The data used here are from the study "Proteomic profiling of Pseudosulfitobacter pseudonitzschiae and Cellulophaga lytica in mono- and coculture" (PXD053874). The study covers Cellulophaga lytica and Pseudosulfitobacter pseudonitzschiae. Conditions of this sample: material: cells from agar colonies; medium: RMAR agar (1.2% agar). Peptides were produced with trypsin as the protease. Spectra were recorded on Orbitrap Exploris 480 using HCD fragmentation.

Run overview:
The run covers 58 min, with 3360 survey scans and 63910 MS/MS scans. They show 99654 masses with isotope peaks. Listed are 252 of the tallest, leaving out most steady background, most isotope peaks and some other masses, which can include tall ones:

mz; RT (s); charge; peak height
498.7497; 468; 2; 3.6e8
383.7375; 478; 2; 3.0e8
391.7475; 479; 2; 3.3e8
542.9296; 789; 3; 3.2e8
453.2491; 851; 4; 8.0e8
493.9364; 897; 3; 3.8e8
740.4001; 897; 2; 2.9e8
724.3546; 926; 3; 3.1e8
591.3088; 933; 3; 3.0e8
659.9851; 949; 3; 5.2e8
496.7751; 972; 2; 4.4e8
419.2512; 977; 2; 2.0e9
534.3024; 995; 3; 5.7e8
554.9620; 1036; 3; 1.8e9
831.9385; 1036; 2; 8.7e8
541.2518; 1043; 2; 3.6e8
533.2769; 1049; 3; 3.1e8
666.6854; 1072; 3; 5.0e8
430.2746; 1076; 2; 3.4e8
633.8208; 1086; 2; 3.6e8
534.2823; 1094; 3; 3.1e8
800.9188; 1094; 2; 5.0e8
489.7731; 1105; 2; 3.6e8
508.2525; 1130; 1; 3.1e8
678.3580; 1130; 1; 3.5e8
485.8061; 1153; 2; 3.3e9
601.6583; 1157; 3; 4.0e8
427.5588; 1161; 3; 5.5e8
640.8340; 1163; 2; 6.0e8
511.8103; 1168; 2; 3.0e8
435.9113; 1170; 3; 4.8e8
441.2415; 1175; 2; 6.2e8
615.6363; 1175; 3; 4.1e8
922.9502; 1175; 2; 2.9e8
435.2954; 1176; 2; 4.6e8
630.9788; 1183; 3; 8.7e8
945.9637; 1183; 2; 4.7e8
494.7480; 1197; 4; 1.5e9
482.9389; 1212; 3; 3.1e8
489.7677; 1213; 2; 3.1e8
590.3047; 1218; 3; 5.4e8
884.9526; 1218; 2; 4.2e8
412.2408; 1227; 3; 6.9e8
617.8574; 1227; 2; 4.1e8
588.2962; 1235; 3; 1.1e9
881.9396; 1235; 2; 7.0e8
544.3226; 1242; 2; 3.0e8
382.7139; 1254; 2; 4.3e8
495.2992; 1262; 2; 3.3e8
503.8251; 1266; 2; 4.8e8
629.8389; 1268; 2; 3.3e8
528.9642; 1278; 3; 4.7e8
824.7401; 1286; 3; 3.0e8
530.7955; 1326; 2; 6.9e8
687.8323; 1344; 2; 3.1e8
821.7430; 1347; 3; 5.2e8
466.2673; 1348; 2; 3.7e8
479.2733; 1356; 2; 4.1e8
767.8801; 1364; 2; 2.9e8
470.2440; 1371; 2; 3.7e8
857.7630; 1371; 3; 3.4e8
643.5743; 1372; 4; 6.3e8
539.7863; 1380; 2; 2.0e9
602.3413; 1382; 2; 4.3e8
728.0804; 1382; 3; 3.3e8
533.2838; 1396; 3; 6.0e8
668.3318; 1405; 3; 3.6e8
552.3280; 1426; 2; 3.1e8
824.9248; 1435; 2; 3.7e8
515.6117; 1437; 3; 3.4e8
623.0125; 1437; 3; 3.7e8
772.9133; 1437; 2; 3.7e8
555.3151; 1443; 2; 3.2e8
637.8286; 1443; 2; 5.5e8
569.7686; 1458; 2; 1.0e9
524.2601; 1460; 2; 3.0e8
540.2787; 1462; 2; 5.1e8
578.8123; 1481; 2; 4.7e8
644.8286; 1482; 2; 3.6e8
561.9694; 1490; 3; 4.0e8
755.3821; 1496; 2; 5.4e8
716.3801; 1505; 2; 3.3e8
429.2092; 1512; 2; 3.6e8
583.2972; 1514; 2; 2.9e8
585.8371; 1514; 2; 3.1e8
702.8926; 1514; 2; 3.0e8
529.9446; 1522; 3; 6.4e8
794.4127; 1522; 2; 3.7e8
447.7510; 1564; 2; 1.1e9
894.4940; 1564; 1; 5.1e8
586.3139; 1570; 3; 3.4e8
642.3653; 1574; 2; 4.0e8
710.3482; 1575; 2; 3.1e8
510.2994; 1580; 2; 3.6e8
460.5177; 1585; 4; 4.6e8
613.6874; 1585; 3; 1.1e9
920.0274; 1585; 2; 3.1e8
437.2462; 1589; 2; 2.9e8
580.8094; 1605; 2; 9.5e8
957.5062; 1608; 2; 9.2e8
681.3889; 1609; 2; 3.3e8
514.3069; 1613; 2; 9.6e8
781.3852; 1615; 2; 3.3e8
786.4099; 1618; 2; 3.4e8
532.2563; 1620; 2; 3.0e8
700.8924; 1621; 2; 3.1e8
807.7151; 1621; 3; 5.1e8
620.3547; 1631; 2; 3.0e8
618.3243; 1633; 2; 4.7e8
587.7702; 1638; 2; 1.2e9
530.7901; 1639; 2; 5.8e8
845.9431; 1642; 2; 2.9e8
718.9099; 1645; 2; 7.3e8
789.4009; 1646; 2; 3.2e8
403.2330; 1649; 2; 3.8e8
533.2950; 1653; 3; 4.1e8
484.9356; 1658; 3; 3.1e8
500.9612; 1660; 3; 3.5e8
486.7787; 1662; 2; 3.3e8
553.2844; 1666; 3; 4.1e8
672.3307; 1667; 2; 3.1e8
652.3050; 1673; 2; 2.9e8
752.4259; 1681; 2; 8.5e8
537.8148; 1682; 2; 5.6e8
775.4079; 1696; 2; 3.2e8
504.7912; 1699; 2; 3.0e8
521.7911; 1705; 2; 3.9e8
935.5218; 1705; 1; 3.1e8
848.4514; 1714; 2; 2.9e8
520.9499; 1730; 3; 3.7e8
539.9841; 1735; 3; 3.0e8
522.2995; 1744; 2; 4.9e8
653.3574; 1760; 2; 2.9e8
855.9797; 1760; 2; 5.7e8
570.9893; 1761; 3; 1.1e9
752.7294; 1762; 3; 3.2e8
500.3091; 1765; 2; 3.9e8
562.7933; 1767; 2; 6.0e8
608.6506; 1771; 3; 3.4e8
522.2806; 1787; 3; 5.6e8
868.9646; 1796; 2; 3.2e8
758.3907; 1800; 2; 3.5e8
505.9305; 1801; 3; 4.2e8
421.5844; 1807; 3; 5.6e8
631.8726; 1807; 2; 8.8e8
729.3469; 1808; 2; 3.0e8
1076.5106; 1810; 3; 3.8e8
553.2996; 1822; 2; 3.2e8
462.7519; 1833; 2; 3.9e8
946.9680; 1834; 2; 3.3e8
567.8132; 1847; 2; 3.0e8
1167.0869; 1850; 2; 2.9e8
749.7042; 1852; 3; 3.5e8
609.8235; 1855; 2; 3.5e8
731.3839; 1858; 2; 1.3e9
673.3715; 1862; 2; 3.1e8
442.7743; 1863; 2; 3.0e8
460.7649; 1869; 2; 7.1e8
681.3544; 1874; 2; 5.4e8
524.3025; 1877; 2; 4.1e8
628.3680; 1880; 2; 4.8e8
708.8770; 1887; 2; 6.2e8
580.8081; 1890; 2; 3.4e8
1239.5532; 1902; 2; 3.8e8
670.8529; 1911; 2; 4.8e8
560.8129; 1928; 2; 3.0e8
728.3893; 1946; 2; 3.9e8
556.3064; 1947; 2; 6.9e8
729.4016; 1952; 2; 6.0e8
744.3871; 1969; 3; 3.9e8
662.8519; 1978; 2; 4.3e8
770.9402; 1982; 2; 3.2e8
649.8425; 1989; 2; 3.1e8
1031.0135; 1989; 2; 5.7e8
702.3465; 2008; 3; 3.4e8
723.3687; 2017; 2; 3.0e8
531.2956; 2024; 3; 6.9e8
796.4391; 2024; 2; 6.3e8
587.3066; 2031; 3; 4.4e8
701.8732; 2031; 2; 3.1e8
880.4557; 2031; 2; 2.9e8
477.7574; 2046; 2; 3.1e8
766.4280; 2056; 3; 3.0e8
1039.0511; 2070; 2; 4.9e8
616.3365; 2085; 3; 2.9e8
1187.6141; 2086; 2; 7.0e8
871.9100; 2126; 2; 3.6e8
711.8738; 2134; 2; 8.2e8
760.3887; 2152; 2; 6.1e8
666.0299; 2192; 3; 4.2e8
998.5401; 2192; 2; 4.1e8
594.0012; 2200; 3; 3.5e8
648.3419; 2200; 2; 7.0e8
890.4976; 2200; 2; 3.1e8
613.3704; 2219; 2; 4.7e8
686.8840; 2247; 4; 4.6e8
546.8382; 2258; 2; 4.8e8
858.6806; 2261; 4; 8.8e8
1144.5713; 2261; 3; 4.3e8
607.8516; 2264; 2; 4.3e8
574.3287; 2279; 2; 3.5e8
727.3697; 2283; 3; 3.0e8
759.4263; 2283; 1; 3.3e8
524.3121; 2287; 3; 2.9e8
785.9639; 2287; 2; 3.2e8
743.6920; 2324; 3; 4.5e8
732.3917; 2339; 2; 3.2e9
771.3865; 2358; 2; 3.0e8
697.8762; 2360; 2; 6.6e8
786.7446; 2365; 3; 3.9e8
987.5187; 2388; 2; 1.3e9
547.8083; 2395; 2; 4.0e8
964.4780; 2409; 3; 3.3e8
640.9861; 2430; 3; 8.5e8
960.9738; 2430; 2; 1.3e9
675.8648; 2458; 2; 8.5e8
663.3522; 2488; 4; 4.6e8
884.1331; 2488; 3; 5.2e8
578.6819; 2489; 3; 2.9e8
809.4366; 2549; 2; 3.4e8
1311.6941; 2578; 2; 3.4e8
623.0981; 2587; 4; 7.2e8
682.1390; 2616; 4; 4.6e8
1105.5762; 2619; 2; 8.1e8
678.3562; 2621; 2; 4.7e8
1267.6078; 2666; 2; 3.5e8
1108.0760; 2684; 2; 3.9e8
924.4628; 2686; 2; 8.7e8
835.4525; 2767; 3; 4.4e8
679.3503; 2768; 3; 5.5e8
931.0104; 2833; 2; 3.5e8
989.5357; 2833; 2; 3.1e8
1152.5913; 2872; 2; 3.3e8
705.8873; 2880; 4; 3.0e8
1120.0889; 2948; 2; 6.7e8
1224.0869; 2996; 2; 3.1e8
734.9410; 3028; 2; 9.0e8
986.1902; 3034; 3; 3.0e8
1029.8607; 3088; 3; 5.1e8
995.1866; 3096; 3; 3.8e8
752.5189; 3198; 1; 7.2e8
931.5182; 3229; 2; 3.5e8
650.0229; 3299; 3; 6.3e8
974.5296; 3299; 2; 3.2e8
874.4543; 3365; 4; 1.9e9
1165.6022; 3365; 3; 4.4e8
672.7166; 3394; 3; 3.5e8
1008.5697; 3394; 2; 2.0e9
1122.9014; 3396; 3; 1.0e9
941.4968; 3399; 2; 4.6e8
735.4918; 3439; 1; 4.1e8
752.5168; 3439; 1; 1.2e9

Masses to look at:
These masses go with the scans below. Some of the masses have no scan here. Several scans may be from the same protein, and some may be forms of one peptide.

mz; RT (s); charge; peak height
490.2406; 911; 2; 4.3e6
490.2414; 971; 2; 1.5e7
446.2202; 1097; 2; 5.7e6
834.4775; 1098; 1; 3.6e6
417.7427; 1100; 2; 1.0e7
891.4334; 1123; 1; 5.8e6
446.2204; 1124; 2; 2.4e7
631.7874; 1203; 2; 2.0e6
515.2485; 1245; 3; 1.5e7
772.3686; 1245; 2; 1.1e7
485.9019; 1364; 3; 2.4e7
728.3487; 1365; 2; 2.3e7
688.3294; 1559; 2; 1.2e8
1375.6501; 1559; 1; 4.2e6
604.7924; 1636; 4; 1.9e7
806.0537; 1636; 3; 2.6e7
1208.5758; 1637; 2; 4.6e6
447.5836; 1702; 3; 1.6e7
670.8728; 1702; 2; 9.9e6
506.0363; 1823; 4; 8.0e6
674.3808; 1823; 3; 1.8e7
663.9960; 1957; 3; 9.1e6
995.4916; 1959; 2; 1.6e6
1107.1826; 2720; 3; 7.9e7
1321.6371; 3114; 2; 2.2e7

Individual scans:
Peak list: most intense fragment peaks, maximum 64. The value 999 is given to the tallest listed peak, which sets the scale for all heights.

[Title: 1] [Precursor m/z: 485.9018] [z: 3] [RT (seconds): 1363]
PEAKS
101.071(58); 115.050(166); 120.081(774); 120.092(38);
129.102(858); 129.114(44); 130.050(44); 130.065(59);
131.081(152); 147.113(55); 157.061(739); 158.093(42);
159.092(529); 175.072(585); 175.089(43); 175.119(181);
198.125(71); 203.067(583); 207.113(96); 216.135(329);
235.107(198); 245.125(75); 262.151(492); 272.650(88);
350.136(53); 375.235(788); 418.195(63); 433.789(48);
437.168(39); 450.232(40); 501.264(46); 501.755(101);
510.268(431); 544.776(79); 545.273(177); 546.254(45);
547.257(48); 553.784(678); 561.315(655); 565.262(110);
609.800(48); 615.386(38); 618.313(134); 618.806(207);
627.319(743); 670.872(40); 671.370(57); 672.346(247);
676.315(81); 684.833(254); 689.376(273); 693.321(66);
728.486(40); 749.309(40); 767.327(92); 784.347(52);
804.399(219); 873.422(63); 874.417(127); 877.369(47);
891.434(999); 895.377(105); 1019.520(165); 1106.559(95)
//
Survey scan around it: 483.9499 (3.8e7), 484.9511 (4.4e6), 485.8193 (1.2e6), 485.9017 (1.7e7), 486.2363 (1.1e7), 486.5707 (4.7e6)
Peptide: SDFSKSDQWISR 0.99
Source protein: Glutamine--scyllo-inositol transaminase (Celly_3038, F0RDB3)
Ions assigned:
175.12 y1+
262.15 y2+
375.24 y3+
561.32 y4+
689.38 y5+
804.40 y6+
891.43 y7+
1019.52 y8+
510.27 y8++
1106.56 y9+
553.78 y9++
627.32 y10++
684.83 y11++
203.07 b2+
350.14 b3+
437.17 b4+
565.26 b5+
767.33 b7+
895.38 b8+
158.09 y1-NH3+
245.13 y2-NH3+
272.65 y4-NH3++
671.37 y5-H2O+
672.35 y5-NH3+
873.42 y7-H2O+
501.26 y8-H2O++
501.76 y8-NH3++
544.78 y9-H2O++
545.27 y9-NH3++
618.31 y10-H2O++
618.81 y10-NH3++
676.32 y11-NH3++
547.26 b5-H2O+
749.31 b7-H2O+
877.37 b8-H2O+
175.07 a2+
198.13 internal-SK-H2O
207.11 internal-FS-CO
216.14 internal-SK
235.11 internal-FS
418.20 internal-SKSD
450.23 internal-FSKS
101.07 immonium Q
120.08 immonium F
129.11 immonium R
159.09 immonium W

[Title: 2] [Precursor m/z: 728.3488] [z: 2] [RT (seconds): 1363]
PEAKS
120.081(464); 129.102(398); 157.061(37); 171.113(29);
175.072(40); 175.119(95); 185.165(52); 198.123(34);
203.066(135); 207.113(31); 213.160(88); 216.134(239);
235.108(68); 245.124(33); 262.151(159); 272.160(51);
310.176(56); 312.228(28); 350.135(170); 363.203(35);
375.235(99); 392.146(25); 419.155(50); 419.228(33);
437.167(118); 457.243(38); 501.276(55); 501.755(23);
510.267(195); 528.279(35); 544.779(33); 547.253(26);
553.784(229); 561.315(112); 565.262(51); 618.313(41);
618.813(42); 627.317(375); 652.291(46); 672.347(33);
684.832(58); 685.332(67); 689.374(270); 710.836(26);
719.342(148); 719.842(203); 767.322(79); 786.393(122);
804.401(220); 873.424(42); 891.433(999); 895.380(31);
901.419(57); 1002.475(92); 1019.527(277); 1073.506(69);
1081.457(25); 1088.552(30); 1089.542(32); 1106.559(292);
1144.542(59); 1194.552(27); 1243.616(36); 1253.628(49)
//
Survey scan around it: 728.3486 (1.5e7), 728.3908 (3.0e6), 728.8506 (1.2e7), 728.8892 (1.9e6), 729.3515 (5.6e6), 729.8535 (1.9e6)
Same neutral mass as scan 1, in a different charge state and at about the same time. The peaks in common include that scan's y6+, y7+, y8+, y8++, y9+, y9++, y10++ and y11++.
Peptide: SDFSKSDQWISR 0.99
Source protein: Glutamine--scyllo-inositol transaminase (Celly_3038, F0RDB3)
Ions assigned:
175.12 y1+
262.15 y2+
375.24 y3+
561.32 y4+
689.37 y5+
804.40 y6+
891.43 y7+
1019.53 y8+
510.27 y8++
1106.56 y9+
553.78 y9++
1253.63 y10+
627.32 y10++
684.83 y11++
203.07 b2+
350.14 b3+
437.17 b4+
565.26 b5+
652.29 b6+
767.32 b7+
895.38 b8+
1081.46 b9+
1194.55 b10+
245.12 y2-NH3+
672.35 y5-NH3+
786.39 y6-H2O+
873.42 y7-H2O+
501.76 y8-NH3++
1088.55 y9-H2O+
1089.54 y9-NH3+
544.78 y9-H2O++
618.31 y10-H2O++
419.16 b4-H2O+
547.25 b5-H2O+
175.07 a2+
719.34 precursor-H2O++
198.12 internal-SK-H2O
207.11 internal-FS-CO
216.13 internal-SK
235.11 internal-FS
363.20 internal-FSK
120.08 immonium F
618.81 y10-H2O++ 13C
685.33 y11++ 13C
719.84 precursor-H2O++ 13C

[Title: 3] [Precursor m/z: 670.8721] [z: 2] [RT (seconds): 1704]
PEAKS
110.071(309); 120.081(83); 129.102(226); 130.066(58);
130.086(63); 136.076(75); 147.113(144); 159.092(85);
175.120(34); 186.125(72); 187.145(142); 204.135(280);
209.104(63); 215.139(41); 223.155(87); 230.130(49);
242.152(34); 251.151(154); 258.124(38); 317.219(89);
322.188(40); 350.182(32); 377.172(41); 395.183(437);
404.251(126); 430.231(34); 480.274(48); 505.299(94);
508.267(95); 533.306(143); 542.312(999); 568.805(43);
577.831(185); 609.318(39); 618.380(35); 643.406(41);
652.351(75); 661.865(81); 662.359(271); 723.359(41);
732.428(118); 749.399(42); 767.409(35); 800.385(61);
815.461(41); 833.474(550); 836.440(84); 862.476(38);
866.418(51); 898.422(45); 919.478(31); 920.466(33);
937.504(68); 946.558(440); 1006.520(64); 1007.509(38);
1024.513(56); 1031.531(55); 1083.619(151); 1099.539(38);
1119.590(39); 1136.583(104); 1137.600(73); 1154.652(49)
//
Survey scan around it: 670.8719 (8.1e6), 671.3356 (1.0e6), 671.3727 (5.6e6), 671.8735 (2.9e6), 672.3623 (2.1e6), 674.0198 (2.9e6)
Peptide: WAHLTNLTSLGK 0.99
Source protein: Glutamine--scyllo-inositol transaminase (Celly_3038, F0RDB3)
Ions assigned:
147.11 y1+
204.14 y2+
317.22 y3+
404.25 y4+
505.30 y5+
618.38 y6+
732.43 y7+
833.47 y8+
946.56 y9+
1083.62 y10+
542.31 y10++
1154.65 y11+
577.83 y11++
258.12 b2+
395.18 b3+
508.27 b4+
609.32 b5+
723.36 b6+
836.44 b7+
1137.60 b10+
129.10 y1-H2O+
130.09 y1-NH3+
186.13 y2-H2O+
815.46 y8-H2O+
533.31 y10-H2O++
377.17 b3-H2O+
919.48 b8-H2O+
920.47 b8-NH3+
1006.52 b9-H2O+
1119.59 b10-H2O+
230.13 a2+
480.27 a4+
661.87 precursor-H2O++
662.36 precursor-NH3++
187.15 internal-LT-CO
209.10 internal-AH
215.14 internal-LT
223.16 internal-HL-CO
251.15 internal-HL
322.19 internal-AHL
430.23 internal-TNLT
110.07 immonium H
159.09 immonium W

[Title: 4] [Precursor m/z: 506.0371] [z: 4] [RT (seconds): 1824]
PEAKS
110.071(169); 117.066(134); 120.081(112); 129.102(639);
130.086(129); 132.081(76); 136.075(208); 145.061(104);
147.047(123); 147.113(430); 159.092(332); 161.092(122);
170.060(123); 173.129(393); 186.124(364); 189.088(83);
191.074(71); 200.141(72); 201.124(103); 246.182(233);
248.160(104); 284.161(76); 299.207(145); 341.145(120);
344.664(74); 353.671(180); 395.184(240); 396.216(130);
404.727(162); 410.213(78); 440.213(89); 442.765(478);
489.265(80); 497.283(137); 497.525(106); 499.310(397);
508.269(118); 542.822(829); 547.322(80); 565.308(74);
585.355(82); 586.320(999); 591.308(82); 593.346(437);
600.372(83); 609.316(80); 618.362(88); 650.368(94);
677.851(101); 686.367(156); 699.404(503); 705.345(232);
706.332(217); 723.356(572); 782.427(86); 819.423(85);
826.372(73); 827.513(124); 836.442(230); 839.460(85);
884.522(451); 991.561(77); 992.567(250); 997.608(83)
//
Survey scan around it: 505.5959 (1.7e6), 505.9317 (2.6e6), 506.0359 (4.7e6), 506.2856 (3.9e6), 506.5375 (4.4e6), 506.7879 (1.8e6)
Relative to scan 3, this peptide measures about 680.39 Da heavier. The peaks in common include that scan's b3+, b4+, b5+, b6+, b7+ and y1+. Moved by the same mass: scan 3's y2+ to 884.52 (y8+ here), y3+ to 997.61 (y9+ here).
Peptide: WAHLTNLTSLGKLPNEVK 0.99
Source protein: Glutamine--scyllo-inositol transaminase (Celly_3038, F0RDB3)
Ions assigned:
147.11 y1+
246.18 y2+
489.27 y4+
586.32 y5+
699.40 y6+
884.52 y8+
442.77 y8++
997.61 y9+
499.31 y9++
542.82 y10++
593.35 y11++
395.18 b3+
508.27 b4+
609.32 b5+
723.36 b6+
836.44 b7+
129.10 y1-H2O+
130.09 y1-NH3+
189.09 b3-H2O++
591.31 b5-H2O+
705.35 b6-H2O+
706.33 b6-NH3+
353.67 b6-NH3++
819.42 b7-NH3+
410.21 b7-NH3++
173.13 internal-SL-CO
186.12 internal-GK
201.12 internal-SL
299.21 internal-LGK
341.15 internal-PNE
440.21 internal-PNEV
110.07 immonium H
159.09 immonium W

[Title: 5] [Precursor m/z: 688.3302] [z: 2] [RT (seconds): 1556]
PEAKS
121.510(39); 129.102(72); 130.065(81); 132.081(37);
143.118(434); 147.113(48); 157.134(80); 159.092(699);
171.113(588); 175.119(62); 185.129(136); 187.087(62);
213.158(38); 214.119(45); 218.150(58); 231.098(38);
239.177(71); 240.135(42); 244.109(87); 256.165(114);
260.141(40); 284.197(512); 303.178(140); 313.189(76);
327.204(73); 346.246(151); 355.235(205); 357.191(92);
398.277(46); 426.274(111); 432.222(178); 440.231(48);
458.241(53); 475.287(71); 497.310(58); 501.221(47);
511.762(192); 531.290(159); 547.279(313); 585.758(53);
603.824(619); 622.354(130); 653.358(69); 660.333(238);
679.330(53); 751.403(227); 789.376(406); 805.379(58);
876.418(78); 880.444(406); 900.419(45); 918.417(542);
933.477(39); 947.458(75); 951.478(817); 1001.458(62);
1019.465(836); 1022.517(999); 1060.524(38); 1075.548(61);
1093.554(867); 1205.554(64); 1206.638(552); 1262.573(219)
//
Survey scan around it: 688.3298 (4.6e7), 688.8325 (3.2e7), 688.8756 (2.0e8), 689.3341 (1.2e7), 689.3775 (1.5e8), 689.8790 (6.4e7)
Peptide: LGWTEEEVEQR 0.99
Source protein: Glutamine--scyllo-inositol transaminase (Celly_3038, F0RDB3)
Ions assigned:
175.12 y1+
303.18 y2+
432.22 y3+
531.29 y4+
660.33 y5+
789.38 y6+
918.42 y7+
1019.47 y8+
1205.55 y9+
1262.57 y10+
171.11 b2+
357.19 b3+
458.24 b4+
1001.46 y8-H2O+
440.23 b4-H2O+
143.12 a2+
679.33 precursor-H2O++
159.09 immonium W
Another precursor seems to contribute: AVLAAAEEFEKAK, 2+, precursor 688.88. Ions: y1+ 147.11, y2+ 218.15, b3+ 284.20, y3+ 346.25, b4+ 355.24, b5+ 426.27, y4+ 475.29, b6+ 497.31, y5+ 622.35, y6+ 751.40, y7+ 880.44, y8+ 951.48, y9+ 1022.52, y10+ 1093.55, y11+ 1206.64

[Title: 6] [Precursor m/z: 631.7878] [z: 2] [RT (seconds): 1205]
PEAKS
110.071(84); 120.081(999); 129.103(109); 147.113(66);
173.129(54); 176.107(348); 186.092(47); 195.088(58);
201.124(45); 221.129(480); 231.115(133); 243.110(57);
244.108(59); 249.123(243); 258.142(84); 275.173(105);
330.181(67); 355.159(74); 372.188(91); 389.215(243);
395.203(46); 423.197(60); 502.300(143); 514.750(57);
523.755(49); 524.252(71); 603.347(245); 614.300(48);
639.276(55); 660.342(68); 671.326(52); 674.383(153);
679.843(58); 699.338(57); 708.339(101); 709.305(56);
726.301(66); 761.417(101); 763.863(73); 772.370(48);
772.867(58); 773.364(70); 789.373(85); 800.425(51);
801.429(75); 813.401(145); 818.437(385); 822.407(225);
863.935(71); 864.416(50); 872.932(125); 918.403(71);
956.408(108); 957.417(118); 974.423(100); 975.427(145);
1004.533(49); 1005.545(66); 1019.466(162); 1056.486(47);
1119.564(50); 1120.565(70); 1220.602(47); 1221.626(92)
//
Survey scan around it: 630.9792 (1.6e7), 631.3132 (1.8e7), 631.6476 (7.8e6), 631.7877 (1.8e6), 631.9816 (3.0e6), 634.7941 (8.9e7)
Relative to scan 5, the neutral mass is about 113.08 Da lighter. Recurring here: scan 5's y6+ and y8+. Shifted by that mass: scan 5's b3+ to 244.11 (b2+ here).
Peptide: GWTEEEVEQR 0.80
Source protein: Glutamine--scyllo-inositol transaminase (Celly_3038, F0RDB3), if the peptide is right
Ions assigned:
789.37 y6+
1019.47 y8+
244.11 b2+

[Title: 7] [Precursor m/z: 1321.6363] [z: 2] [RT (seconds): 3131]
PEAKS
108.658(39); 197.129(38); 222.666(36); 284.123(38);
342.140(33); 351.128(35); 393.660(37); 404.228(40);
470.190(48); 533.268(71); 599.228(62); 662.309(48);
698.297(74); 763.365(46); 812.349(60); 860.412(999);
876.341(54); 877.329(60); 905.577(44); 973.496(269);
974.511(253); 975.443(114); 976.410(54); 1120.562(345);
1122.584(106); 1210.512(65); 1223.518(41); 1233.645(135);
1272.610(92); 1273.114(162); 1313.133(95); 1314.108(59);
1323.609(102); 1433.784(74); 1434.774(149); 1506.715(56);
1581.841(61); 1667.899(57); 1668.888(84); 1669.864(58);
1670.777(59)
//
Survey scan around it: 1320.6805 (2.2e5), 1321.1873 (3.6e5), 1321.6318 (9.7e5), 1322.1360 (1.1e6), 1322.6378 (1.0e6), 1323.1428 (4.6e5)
Peptide: VPEGGEENYSFLSIFLPTEEQTR 0.99
Source protein: Glutamine--scyllo-inositol transaminase (Celly_3038, F0RDB3)
Ions assigned:
404.23 y3+
533.27 y4+
662.31 y5+
763.37 y6+
860.41 y7+
973.50 y8+
1120.56 y9+
1233.65 y10+
1433.78 y12+
197.13 b2+
698.30 b7+
812.35 b8+
1313.13 precursor-NH3++
284.12 internal-PEG
470.19 internal-PEGGE
599.23 internal-PEGGEE

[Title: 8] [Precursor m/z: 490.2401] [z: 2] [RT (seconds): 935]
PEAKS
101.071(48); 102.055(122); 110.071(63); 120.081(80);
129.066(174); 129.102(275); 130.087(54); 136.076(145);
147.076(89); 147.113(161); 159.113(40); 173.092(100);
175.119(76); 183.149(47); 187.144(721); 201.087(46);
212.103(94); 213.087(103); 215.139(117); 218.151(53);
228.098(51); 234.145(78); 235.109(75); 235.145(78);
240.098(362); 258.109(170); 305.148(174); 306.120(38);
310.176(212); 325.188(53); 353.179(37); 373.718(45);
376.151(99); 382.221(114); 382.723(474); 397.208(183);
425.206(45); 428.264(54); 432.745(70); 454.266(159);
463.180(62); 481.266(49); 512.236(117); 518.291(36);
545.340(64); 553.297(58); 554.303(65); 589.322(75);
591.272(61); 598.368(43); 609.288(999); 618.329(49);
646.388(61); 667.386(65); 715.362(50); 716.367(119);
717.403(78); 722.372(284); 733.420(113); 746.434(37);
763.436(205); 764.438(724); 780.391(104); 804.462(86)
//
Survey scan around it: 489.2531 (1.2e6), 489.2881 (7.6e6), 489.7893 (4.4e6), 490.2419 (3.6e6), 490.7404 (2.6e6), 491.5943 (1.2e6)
Peptide: EQLPDYSK 0.99
Source protein: Glutamine--scyllo-inositol transaminase (Celly_3038, F0RDB3)
Ions assigned:
147.11 y1+
234.15 y2+
397.21 y3+
512.24 y4+
609.29 y5+
305.15 y5++
722.37 y6+
258.11 b2+
129.10 y1-H2O+
130.09 y1-NH3+
591.27 y5-H2O+
240.10 b2-H2O+
353.18 b3-H2O+
102.06 a1+
376.15 internal-PDY
463.18 internal-PDYS
101.07 immonium Q
136.08 immonium Y

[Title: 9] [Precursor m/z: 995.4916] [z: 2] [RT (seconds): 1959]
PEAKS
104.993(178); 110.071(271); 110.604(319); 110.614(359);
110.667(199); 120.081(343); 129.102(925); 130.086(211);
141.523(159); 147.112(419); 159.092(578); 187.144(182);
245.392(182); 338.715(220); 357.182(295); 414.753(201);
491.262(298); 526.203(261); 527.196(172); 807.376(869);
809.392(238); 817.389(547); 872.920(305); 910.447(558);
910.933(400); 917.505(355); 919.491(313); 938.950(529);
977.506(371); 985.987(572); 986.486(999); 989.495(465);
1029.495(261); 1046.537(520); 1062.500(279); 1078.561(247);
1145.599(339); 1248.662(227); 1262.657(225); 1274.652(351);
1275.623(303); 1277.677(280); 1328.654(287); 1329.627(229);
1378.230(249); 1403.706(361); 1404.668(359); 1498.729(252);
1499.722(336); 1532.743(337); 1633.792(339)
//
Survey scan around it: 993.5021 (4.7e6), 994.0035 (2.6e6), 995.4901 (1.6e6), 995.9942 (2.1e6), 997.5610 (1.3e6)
Relative to scan 5, the neutral mass is about 614.32 Da heavier. Moved by the same mass: scan 5's y2+ to 917.51 (y8+ here), y3+ to 1046.54 (y9+ here), y4+ to 1145.60 (y10+ here), y5+ to 1274.65 (y11+ here), y6+ to 1403.71 (y12+ here).
Peptide: LGWTEEEVEQRAANMVK 0.99
Source protein: Glutamine--scyllo-inositol transaminase (Celly_3038, F0RDB3)
Ions assigned:
147.11 y1+
491.26 y4+
917.51 y8+
1046.54 y9+
1145.60 y10+
1274.65 y11+
1403.71 y12+
1532.74 y13+
1633.79 y14+
817.39 y14++
910.45 y15++
938.95 y16++
1499.72 b13+
807.38 b14++
129.10 y1-H2O+
130.09 y1-NH3+
1029.50 y9-NH3+
986.49 precursor-H2O++
159.09 immonium W

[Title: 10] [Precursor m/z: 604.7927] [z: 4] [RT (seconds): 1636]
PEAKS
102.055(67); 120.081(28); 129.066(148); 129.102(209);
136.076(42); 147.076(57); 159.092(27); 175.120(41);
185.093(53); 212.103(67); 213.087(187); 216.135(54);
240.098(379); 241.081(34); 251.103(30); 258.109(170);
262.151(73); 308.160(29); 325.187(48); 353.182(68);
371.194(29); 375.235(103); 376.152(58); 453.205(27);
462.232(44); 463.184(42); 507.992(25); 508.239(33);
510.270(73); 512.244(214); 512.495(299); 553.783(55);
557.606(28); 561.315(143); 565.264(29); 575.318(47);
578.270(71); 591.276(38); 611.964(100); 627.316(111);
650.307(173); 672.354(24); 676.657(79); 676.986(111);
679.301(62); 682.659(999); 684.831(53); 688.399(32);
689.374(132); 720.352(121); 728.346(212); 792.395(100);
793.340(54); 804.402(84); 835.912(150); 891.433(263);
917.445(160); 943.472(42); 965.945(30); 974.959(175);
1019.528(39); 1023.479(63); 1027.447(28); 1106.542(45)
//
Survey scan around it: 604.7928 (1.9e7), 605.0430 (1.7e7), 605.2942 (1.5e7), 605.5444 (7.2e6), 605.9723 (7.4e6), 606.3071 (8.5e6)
Relative to scan 1, this peptide measures about 960.46 Da heavier. Recurring here: scan 1's y5+, y6+, y7+, y8+, y8++, y9++, y10++ and y11++.
Peptide: EQLPDYSKSDFSKSDQWISR 0.99
Source protein: Glutamine--scyllo-inositol transaminase (Celly_3038, F0RDB3)
Ions assigned:
175.12 y1+
262.15 y2+
375.24 y3+
561.32 y4+
689.37 y5+
804.40 y6+
891.43 y7+
1019.53 y8+
510.27 y8++
553.78 y9++
627.32 y10++
684.83 y11++
728.35 y12++
792.40 y13++
835.91 y14++
557.61 y14+++
917.45 y15++
611.96 y15+++
974.96 y16++
650.31 y16+++
1023.48 y17++
682.66 y17+++
512.24 y17++++
720.35 y18+++
258.11 b2+
371.19 b3+
672.35 y5-NH3+
965.95 y16-H2O++
240.10 b2-H2O+
241.08 b2-NH3+
353.18 b3-H2O+
565.26 b5-H2O+
102.06 a1+
185.09 internal-PD-CO
213.09 internal-PD
216.14 internal-SK
251.10 internal-YS
376.15 internal-PDY
463.18 internal-PDYS
591.28 internal-PDYSK
120.08 immonium F
136.08 immonium Y
159.09 immonium W
512.50 y17++++ 13C

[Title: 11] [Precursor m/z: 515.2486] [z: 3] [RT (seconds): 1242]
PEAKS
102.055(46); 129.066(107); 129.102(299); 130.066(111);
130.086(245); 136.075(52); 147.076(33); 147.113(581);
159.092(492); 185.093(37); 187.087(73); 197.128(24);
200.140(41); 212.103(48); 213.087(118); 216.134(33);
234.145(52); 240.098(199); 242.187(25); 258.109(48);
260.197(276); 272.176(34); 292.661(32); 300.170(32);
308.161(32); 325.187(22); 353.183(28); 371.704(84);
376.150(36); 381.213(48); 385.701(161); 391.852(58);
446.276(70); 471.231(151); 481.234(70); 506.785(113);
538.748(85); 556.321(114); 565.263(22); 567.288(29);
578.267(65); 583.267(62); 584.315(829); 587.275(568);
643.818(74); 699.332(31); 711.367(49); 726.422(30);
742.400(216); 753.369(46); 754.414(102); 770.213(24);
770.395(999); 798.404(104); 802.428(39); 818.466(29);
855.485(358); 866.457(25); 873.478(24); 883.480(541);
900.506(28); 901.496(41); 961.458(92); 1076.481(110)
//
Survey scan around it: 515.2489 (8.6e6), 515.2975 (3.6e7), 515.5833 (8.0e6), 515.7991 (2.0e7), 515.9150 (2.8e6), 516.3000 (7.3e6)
Relative to scan 8, this peptide measures about 564.26 Da heavier. The peaks in common include scan 8's b2+, y1+ and y2+. Shifted by that mass, divided by the ion's charge: scan 8's y4+ to 1076.48 (y9+ here), y5++ to 587.28 (y10++ here).
Peptide: EQLPDYSKSDFSK 0.99
Source protein: Glutamine--scyllo-inositol transaminase (Celly_3038, F0RDB3)
Ions assigned:
147.11 y1+
234.15 y2+
381.21 y3+
711.37 y6+
798.40 y7+
1076.48 y9+
538.75 y9++
587.28 y10++
391.85 y10+++
643.82 y11++
258.11 b2+
583.27 b5+
961.46 b8+
481.23 b8++
129.10 y1-H2O+
130.09 y1-NH3+
216.13 y2-H2O+
578.27 y10-H2O++
699.33 y12-NH3++
240.10 b2-H2O+
353.18 b3-H2O+
565.26 b5-H2O+
102.06 a1+
376.15 internal-PDY
136.08 immonium Y
Another precursor seems to contribute: REGQLWIK, 2+, precursor 515.30. Ions: y2+ 260.20, y3+ 446.28, b4+ 471.23, b5+ 584.32, b6+ 770.40, y7+ 873.48, b7+ 883.48

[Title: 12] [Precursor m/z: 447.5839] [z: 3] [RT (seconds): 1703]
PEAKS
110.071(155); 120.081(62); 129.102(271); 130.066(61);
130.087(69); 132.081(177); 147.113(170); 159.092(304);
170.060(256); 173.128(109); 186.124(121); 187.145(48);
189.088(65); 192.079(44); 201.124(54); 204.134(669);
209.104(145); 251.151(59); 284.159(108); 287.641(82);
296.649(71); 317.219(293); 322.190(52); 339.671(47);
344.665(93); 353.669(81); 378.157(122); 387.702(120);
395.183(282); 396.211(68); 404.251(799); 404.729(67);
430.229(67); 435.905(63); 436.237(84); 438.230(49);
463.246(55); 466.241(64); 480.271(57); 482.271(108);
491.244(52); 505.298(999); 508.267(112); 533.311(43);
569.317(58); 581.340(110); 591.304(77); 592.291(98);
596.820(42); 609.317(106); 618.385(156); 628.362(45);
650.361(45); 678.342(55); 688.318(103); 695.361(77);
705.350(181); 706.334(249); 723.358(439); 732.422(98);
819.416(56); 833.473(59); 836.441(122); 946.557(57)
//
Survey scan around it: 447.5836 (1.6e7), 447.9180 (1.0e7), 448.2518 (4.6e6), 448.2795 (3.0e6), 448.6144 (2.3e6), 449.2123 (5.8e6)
The same neutral mass as scan 3, in a different charge state and at about the same time. Shared peaks include scan 3's y2+, y3+, y4+, y5+, y6+, y7+, y8+ and y9+.
Peptide: WAHLTNLTSLGK 0.99
Source protein: Glutamine--scyllo-inositol transaminase (Celly_3038, F0RDB3)
Ions assigned:
147.11 y1+
204.13 y2+
317.22 y3+
404.25 y4+
505.30 y5+
618.39 y6+
732.42 y7+
833.47 y8+
946.56 y9+
395.18 b3+
508.27 b4+
609.32 b5+
723.36 b6+
836.44 b7+
129.10 y1-H2O+
130.09 y1-NH3+
186.12 y2-H2O+
533.31 y10-H2O++
189.09 b3-H2O++
591.30 b5-H2O+
705.35 b6-H2O+
706.33 b6-NH3+
353.67 b6-NH3++
819.42 b7-NH3+
480.27 a4+
695.36 a6+
173.13 internal-SL-CO
201.12 internal-SL
209.10 internal-AH
251.15 internal-HL
322.19 internal-AHL
430.23 internal-TNLT
466.24 internal-HLTN
110.07 immonium H
159.09 immonium W

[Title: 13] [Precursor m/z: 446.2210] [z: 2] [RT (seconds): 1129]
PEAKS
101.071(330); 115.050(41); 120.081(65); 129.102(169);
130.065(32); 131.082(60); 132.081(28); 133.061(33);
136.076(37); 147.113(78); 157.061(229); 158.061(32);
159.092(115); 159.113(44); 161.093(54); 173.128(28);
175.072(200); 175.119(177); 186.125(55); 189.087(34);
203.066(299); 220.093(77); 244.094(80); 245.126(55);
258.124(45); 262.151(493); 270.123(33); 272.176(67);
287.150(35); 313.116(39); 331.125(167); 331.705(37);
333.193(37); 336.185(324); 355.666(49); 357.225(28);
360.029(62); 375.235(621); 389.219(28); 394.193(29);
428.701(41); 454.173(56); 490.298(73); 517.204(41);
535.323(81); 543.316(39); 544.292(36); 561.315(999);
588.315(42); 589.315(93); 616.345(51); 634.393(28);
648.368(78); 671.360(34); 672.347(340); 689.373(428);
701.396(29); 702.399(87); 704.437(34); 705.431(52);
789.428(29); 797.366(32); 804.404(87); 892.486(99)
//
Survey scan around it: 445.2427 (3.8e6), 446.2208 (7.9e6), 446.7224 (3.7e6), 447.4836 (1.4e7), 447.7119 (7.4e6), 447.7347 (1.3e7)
Against scan 2, the neutral mass is about 564.26 Da lighter. Recurring here: scan 2's b2+, y1+, y2+, y3+, y4+, y5+ and y6+. Moved by the same mass: that scan's b8+ to 331.13 (b3+ here), b9+ to 517.20 (b4+ here).
Peptide: SDQWISR 0.99
Source protein: Glutamine--scyllo-inositol transaminase (Celly_3038, F0RDB3)
Ions assigned:
175.12 y1+
262.15 y2+
375.24 y3+
561.32 y4+
689.37 y5+
804.40 y6+
203.07 b2+
331.13 b3+
517.20 b4+
245.13 y2-NH3+
357.23 y3-H2O+
544.29 y4-NH3+
671.36 y5-H2O+
672.35 y5-NH3+
336.19 y5-H2O++
394.19 y6-NH3++
313.12 b3-H2O+
175.07 a2+
244.09 internal-DQ
101.07 immonium Q
159.09 immonium W

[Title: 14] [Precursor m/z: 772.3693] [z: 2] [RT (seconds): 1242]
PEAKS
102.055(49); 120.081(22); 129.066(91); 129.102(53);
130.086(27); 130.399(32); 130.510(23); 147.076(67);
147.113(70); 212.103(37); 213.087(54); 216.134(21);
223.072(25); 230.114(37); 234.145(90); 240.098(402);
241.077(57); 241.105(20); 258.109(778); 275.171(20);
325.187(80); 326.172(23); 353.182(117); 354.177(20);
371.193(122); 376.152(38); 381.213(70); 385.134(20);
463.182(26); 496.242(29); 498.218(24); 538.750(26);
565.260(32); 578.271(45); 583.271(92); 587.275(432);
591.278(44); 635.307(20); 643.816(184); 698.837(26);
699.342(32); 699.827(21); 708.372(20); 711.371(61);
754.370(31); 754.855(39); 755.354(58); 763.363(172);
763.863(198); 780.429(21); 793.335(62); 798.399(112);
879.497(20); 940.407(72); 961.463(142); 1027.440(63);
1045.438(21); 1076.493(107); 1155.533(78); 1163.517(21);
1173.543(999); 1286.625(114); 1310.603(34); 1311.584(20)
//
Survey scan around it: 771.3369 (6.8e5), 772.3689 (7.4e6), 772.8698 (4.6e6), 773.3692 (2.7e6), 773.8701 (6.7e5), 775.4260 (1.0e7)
The same neutral mass as scan 11, at another charge and at about the same time. Shared peaks include that scan's y2+, y3+, y6+, y7+, y9+, y9++, y10++ and y11++.
Peptide: EQLPDYSKSDFSK 0.99
Source protein: Glutamine--scyllo-inositol transaminase (Celly_3038, F0RDB3)
Ions assigned:
147.11 y1+
234.15 y2+
381.21 y3+
496.24 y4+
711.37 y6+
798.40 y7+
1076.49 y9+
538.75 y9++
1173.54 y10+
587.28 y10++
1286.63 y11+
643.82 y11++
258.11 b2+
371.19 b3+
583.27 b5+
961.46 b8+
1163.52 b10+
129.10 y1-H2O+
130.09 y1-NH3+
216.13 y2-H2O+
1155.53 y10-H2O+
578.27 y10-H2O++
635.31 y11-NH3++
698.84 y12-H2O++
240.10 b2-H2O+
353.18 b3-H2O+
565.26 b5-H2O+
102.06 a1+
230.11 a2+
763.36 precursor-H2O++
213.09 internal-PD
326.17 internal-LPD
376.15 internal-PDY
463.18 internal-PDYS
591.28 internal-PDYSK
120.08 immonium F
699.34 y12-H2O++ 13C
763.86 precursor-H2O++ 13C

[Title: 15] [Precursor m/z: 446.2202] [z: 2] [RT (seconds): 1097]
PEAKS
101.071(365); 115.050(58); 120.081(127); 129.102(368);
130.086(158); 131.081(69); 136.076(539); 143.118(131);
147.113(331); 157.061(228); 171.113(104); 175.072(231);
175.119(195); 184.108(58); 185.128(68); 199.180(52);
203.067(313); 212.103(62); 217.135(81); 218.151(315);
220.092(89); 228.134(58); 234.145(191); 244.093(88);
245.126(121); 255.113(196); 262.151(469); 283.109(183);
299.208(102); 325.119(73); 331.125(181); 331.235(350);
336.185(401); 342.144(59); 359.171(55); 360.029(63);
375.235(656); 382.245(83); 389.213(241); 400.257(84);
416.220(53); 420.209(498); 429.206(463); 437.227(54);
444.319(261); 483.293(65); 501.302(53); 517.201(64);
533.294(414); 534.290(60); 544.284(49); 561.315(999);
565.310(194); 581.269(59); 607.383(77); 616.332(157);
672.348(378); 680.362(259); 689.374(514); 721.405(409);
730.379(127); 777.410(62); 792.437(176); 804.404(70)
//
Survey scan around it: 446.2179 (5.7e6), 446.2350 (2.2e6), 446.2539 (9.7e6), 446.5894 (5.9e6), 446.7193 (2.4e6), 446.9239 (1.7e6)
Same precursor as scan 13. The peaks in common include that scan's b3+, b4+, y1+, y2+, y3+, y4+, y5+ and y6+.
Peptide: SDQWISR 0.99
Source protein: Glutamine--scyllo-inositol transaminase (Celly_3038, F0RDB3)
Ions assigned:
175.12 y1+
262.15 y2+
375.24 y3+
561.32 y4+
689.37 y5+
804.40 y6+
203.07 b2+
331.13 b3+
517.20 b4+
245.13 y2-NH3+
544.28 y4-NH3+
672.35 y5-NH3+
336.19 y5-H2O++
175.07 a2+
101.07 immonium Q
Another precursor seems to contribute: KVATTDNYLIAK, 3+, precursor 446.25. Ions: y1+ 147.11, y2+ 218.15, b3+ 299.21, y3+ 331.24, b4+ 400.26, y4+ 444.32, b5+ 501.30, y5+ 607.38, b6+ 616.33, b7+ 730.38

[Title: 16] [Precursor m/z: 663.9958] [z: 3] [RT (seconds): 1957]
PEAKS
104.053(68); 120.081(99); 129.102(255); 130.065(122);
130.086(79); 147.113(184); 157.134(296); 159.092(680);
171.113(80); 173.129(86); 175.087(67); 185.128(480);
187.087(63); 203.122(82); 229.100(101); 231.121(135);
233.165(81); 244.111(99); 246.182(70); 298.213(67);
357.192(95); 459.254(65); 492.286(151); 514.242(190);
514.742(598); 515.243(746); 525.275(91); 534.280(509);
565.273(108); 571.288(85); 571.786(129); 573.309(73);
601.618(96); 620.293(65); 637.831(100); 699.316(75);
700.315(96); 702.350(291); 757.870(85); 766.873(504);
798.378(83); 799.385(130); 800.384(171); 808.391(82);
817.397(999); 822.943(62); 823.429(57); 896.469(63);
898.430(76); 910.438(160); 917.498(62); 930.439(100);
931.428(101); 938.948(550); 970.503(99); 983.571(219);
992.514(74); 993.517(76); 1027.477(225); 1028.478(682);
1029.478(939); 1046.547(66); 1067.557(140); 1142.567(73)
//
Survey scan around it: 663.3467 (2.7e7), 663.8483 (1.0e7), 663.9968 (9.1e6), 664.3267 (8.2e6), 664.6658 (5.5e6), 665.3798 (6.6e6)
The same neutral mass as scan 9, in a different charge state and at about the same time. Shared peaks include that scan's y1+, y8+, y9+, y14++, y15++ and y16++.
Peptide: LGWTEEEVEQRAANMVK 0.99
Source protein: Glutamine--scyllo-inositol transaminase (Celly_3038, F0RDB3)
Ions assigned:
147.11 y1+
246.18 y2+
917.50 y8+
459.25 y8++
1046.55 y9+
573.31 y10++
637.83 y11++
702.35 y12++
766.87 y13++
817.40 y14++
910.44 y15++
938.95 y16++
171.11 b2+
357.19 b3+
129.10 y1-H2O+
130.09 y1-NH3+
757.87 y13-H2O++
808.39 y14-H2O++
930.44 y16-NH3++
798.38 b14-H2O++
104.05 immonium M
159.09 immonium W

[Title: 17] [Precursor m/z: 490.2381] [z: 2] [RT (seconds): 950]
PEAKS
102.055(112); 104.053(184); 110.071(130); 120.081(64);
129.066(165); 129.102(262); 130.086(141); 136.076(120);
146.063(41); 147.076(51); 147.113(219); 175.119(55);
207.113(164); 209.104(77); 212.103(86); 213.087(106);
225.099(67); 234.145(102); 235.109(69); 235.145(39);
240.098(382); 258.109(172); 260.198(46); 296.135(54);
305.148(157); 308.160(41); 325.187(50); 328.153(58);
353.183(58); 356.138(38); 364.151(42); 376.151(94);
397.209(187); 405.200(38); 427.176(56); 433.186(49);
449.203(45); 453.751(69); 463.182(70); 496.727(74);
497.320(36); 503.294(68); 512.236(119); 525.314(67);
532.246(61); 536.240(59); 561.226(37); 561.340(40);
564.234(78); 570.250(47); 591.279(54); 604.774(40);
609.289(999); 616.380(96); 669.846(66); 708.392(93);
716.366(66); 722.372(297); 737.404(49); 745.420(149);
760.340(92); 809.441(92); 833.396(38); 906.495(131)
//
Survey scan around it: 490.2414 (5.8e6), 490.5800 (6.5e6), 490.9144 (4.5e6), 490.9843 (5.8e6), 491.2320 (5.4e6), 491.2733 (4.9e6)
Same precursor as scan 8 and at about the same time. The peaks in common include scan 8's b2+, y1+, y2+, y3+, y4+, y5+, y5++ and y6+.
Peptide: EQLPDYSK 0.90
Source protein: Glutamine--scyllo-inositol transaminase (Celly_3038, F0RDB3)
Ions assigned:
147.11 y1+
234.15 y2+
397.21 y3+
512.24 y4+
609.29 y5+
305.15 y5++
722.37 y6+
258.11 b2+
129.10 y1-H2O+
130.09 y1-NH3+
591.28 y5-H2O+
240.10 b2-H2O+
353.18 b3-H2O+
102.06 a1+
213.09 internal-PD
376.15 internal-PDY
463.18 internal-PDYS
136.08 immonium Y
Another precursor seems to contribute: MSHAHPTFTEAIK, 3+, precursor 490.58. Ions: y2+ 260.20, b3+ 356.14, b4+ 427.18, b5+ 564.23, y6+ 708.39, y7+ 809.44, y8+ 906.50

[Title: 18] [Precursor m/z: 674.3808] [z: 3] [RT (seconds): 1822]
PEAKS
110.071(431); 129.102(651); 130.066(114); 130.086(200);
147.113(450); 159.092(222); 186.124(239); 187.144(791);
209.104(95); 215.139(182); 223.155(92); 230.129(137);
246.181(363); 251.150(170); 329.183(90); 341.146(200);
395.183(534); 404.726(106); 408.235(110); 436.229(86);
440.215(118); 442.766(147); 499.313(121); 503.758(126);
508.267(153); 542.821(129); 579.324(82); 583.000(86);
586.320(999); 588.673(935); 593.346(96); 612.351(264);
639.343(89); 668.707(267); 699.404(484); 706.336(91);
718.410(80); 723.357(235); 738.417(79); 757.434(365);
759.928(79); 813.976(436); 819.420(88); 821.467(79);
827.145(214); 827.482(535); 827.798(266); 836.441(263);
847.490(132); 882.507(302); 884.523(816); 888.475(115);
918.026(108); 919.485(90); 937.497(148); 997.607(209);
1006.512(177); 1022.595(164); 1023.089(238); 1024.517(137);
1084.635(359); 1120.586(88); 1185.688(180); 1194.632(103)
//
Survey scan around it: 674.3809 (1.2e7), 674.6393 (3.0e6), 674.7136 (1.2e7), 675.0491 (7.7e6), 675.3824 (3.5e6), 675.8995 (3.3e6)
The same neutral mass as scan 4, at another charge and at about the same time. Recurring here: that scan's y2+, y5+, y6+, y8+, y8++, y9+, y10++ and y11++.
Peptide: WAHLTNLTSLGKLPNEVK 0.99
Source protein: Glutamine--scyllo-inositol transaminase (Celly_3038, F0RDB3)
Ions assigned:
147.11 y1+
246.18 y2+
586.32 y5+
699.40 y6+
884.52 y8+
442.77 y8++
997.61 y9+
1084.64 y10+
542.82 y10++
1185.69 y11+
593.35 y11++
757.43 y14++
813.98 y15++
882.51 y16++
588.67 y16+++
918.03 y17++
612.35 y17+++
395.18 b3+
508.27 b4+
723.36 b6+
836.44 b7+
937.50 b8+
1024.52 b9+
1194.63 b11+
718.41 b13++
888.48 b16++
129.10 y1-H2O+
130.09 y1-NH3+
706.34 b6-NH3+
819.42 b7-NH3+
919.49 b8-H2O+
1006.51 b9-H2O+
503.76 b9-H2O++
1120.59 b10-NH3+
230.13 a2+
668.71 precursor-NH3+++
186.12 internal-GK
187.14 internal-LT-CO
209.10 internal-AH
215.14 internal-LT
223.16 internal-HL-CO
251.15 internal-HL
329.18 internal-LTN
341.15 internal-PNE
440.22 internal-PNEV
110.07 immonium H
159.09 immonium W

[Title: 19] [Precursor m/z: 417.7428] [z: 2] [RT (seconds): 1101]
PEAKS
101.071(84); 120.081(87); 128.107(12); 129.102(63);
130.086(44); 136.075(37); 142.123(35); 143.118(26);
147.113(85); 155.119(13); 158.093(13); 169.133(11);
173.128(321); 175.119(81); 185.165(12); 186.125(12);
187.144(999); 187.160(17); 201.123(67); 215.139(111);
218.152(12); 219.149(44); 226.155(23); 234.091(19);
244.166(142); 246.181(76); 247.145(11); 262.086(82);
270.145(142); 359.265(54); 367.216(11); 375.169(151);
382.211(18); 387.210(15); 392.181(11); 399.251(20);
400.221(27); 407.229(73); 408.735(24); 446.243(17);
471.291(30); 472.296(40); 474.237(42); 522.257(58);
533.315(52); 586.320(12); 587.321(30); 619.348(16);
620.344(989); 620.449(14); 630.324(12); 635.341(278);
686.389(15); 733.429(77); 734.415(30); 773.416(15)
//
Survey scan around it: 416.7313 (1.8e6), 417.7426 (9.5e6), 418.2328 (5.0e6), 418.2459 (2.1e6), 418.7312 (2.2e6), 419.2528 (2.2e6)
Peptide: TISC[+71.0371]LVK 0.90
Source protein: Glutamine--scyllo-inositol transaminase (Celly_3038, F0RDB3)
Ions assigned:
147.11 y1+
246.18 y2+
359.27 y3+
533.32 y4+
620.34 y5+
733.43 y6+
367.22 y6++
215.14 b2+
129.10 y1-H2O+
130.09 y1-NH3+
187.14 a2+
408.74 precursor-H2O++
173.13 internal-IS-CO
201.12 internal-IS
234.09 internal-SC[+71.0371]-CO
262.09 internal-SC[+71.0371]
375.17 internal-ISC[+71.0371]
474.24 internal-SC[+71.0371]LV

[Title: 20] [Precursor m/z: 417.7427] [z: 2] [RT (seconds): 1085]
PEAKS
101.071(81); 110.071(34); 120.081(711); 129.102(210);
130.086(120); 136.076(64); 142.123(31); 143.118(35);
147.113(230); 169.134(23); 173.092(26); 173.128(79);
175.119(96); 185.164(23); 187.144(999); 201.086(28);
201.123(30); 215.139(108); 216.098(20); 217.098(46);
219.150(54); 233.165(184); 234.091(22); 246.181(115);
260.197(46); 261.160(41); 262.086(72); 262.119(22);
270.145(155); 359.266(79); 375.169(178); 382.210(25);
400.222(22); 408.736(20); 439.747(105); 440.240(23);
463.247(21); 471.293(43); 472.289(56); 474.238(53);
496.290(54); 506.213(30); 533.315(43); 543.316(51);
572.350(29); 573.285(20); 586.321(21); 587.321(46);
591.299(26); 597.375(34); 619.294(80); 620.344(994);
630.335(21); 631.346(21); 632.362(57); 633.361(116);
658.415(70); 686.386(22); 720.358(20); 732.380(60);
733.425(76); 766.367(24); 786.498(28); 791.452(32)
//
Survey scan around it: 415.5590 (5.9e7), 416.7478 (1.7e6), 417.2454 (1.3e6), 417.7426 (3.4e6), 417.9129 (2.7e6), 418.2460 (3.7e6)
Same precursor as scan 19 and at about the same time. Recurring here: that scan's b2+, y1+, y2+, y3+, y4+, y5+ and y6+.
Peptide: TISC[+71.0371]LVK 0.90
Source protein: Glutamine--scyllo-inositol transaminase (Celly_3038, F0RDB3)
Ions assigned:
147.11 y1+
246.18 y2+
359.27 y3+
533.32 y4+
620.34 y5+
733.43 y6+
215.14 b2+
129.10 y1-H2O+
130.09 y1-NH3+
187.14 a2+
408.74 precursor-H2O++
173.13 internal-IS-CO
201.12 internal-IS
234.09 internal-SC[+71.0371]-CO
262.09 internal-SC[+71.0371]
375.17 internal-ISC[+71.0371]
474.24 internal-SC[+71.0371]LV

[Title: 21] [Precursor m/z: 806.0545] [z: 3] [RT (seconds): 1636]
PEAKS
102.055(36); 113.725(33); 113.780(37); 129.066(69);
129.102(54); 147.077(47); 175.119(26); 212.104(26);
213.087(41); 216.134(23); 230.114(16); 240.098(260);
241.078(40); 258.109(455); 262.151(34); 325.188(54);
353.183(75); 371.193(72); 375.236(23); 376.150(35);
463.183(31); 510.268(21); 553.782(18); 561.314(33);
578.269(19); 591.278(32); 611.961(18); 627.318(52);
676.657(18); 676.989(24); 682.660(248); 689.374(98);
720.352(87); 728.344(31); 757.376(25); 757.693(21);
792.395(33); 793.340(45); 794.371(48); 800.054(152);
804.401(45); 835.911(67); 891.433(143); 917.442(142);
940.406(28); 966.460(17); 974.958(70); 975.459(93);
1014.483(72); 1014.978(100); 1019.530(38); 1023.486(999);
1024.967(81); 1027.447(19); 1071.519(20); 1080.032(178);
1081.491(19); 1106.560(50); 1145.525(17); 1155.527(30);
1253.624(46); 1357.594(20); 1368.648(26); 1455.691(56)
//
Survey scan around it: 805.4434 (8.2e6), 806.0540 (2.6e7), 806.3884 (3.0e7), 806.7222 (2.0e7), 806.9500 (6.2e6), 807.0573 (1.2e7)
The same neutral mass as scan 10, in a different charge state and at about the same time. The peaks in common include scan 10's y12++, y13++, y14++, y15++, y16++, y17++, y17+++ and y18+++.
Peptide: EQLPDYSKSDFSKSDQWISR 0.99
Source protein: Glutamine--scyllo-inositol transaminase (Celly_3038, F0RDB3)
Ions assigned:
175.12 y1+
262.15 y2+
375.24 y3+
561.31 y4+
689.37 y5+
804.40 y6+
891.43 y7+
1019.53 y8+
510.27 y8++
1106.56 y9+
553.78 y9++
1253.62 y10+
627.32 y10++
1368.65 y11+
1455.69 y12+
728.34 y12++
792.40 y13++
835.91 y14++
917.44 y15++
974.96 y16++
1023.49 y17++
682.66 y17+++
1080.03 y18++
720.35 y18+++
258.11 b2+
371.19 b3+
1014.48 y17-H2O++
1014.98 y17-NH3++
1071.52 y18-NH3++
240.10 b2-H2O+
353.18 b3-H2O+
102.06 a1+
230.11 a2+
800.05 precursor-H2O+++
213.09 internal-PD
216.13 internal-SK
376.15 internal-PDY
463.18 internal-PDYS
591.28 internal-PDYSK
975.46 y16++ 13C

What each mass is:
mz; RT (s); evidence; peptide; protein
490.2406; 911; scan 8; EQLPDYSK; Glutamine--scyllo-inositol transaminase (F0RDB3)
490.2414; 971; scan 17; EQLPDYSK; Glutamine--scyllo-inositol transaminase (F0RDB3)
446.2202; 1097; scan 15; SDQWISR; Glutamine--scyllo-inositol transaminase (F0RDB3)
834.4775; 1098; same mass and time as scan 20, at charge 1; TISC[+71.0371]LVK; Glutamine--scyllo-inositol transaminase (F0RDB3)
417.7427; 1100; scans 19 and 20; TISC[+71.0371]LVK; Glutamine--scyllo-inositol transaminase (F0RDB3)
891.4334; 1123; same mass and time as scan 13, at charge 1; SDQWISR; Glutamine--scyllo-inositol transaminase (F0RDB3)
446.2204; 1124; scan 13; SDQWISR; Glutamine--scyllo-inositol transaminase (F0RDB3)
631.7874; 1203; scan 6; GWTEEEVEQR (uncertain); Glutamine--scyllo-inositol transaminase (F0RDB3), if the peptide is right
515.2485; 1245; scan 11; EQLPDYSKSDFSK; Glutamine--scyllo-inositol transaminase (F0RDB3)
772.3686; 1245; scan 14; EQLPDYSKSDFSK; Glutamine--scyllo-inositol transaminase (F0RDB3)
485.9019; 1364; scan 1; SDFSKSDQWISR; Glutamine--scyllo-inositol transaminase (F0RDB3)
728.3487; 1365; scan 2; SDFSKSDQWISR; Glutamine--scyllo-inositol transaminase (F0RDB3)
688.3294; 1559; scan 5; LGWTEEEVEQR; Glutamine--scyllo-inositol transaminase (F0RDB3)
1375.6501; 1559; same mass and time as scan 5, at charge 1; LGWTEEEVEQR; Glutamine--scyllo-inositol transaminase (F0RDB3)
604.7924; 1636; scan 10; EQLPDYSKSDFSKSDQWISR; Glutamine--scyllo-inositol transaminase (F0RDB3)
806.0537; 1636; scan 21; EQLPDYSKSDFSKSDQWISR; Glutamine--scyllo-inositol transaminase (F0RDB3)
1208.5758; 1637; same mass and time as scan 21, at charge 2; EQLPDYSKSDFSKSDQWISR; Glutamine--scyllo-inositol transaminase (F0RDB3)
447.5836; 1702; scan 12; WAHLTNLTSLGK; Glutamine--scyllo-inositol transaminase (F0RDB3)
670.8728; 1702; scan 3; WAHLTNLTSLGK; Glutamine--scyllo-inositol transaminase (F0RDB3)
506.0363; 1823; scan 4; WAHLTNLTSLGKLPNEVK; Glutamine--scyllo-inositol transaminase (F0RDB3)
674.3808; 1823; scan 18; WAHLTNLTSLGKLPNEVK; Glutamine--scyllo-inositol transaminase (F0RDB3)
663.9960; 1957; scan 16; LGWTEEEVEQRAANMVK; Glutamine--scyllo-inositol transaminase (F0RDB3)
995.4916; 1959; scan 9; LGWTEEEVEQRAANMVK; Glutamine--scyllo-inositol transaminase (F0RDB3)
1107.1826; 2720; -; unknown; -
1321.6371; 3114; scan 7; VPEGGEENYSFLSIFLPTEEQTR; Glutamine--scyllo-inositol transaminase (F0RDB3)

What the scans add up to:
- Scans 1, 2, 3, 4, 5, 7, 8, 9, 10, 11, 12, 13, 14, 15, 16, 17, 18, 19, 20 and 21: 11 peptides of Glutamine--scyllo-inositol transaminase (Celly_3038, F0RDB3). These scans cover residues 280-302 and 330-391 of its 397 residues. Scan 6 may belong here too.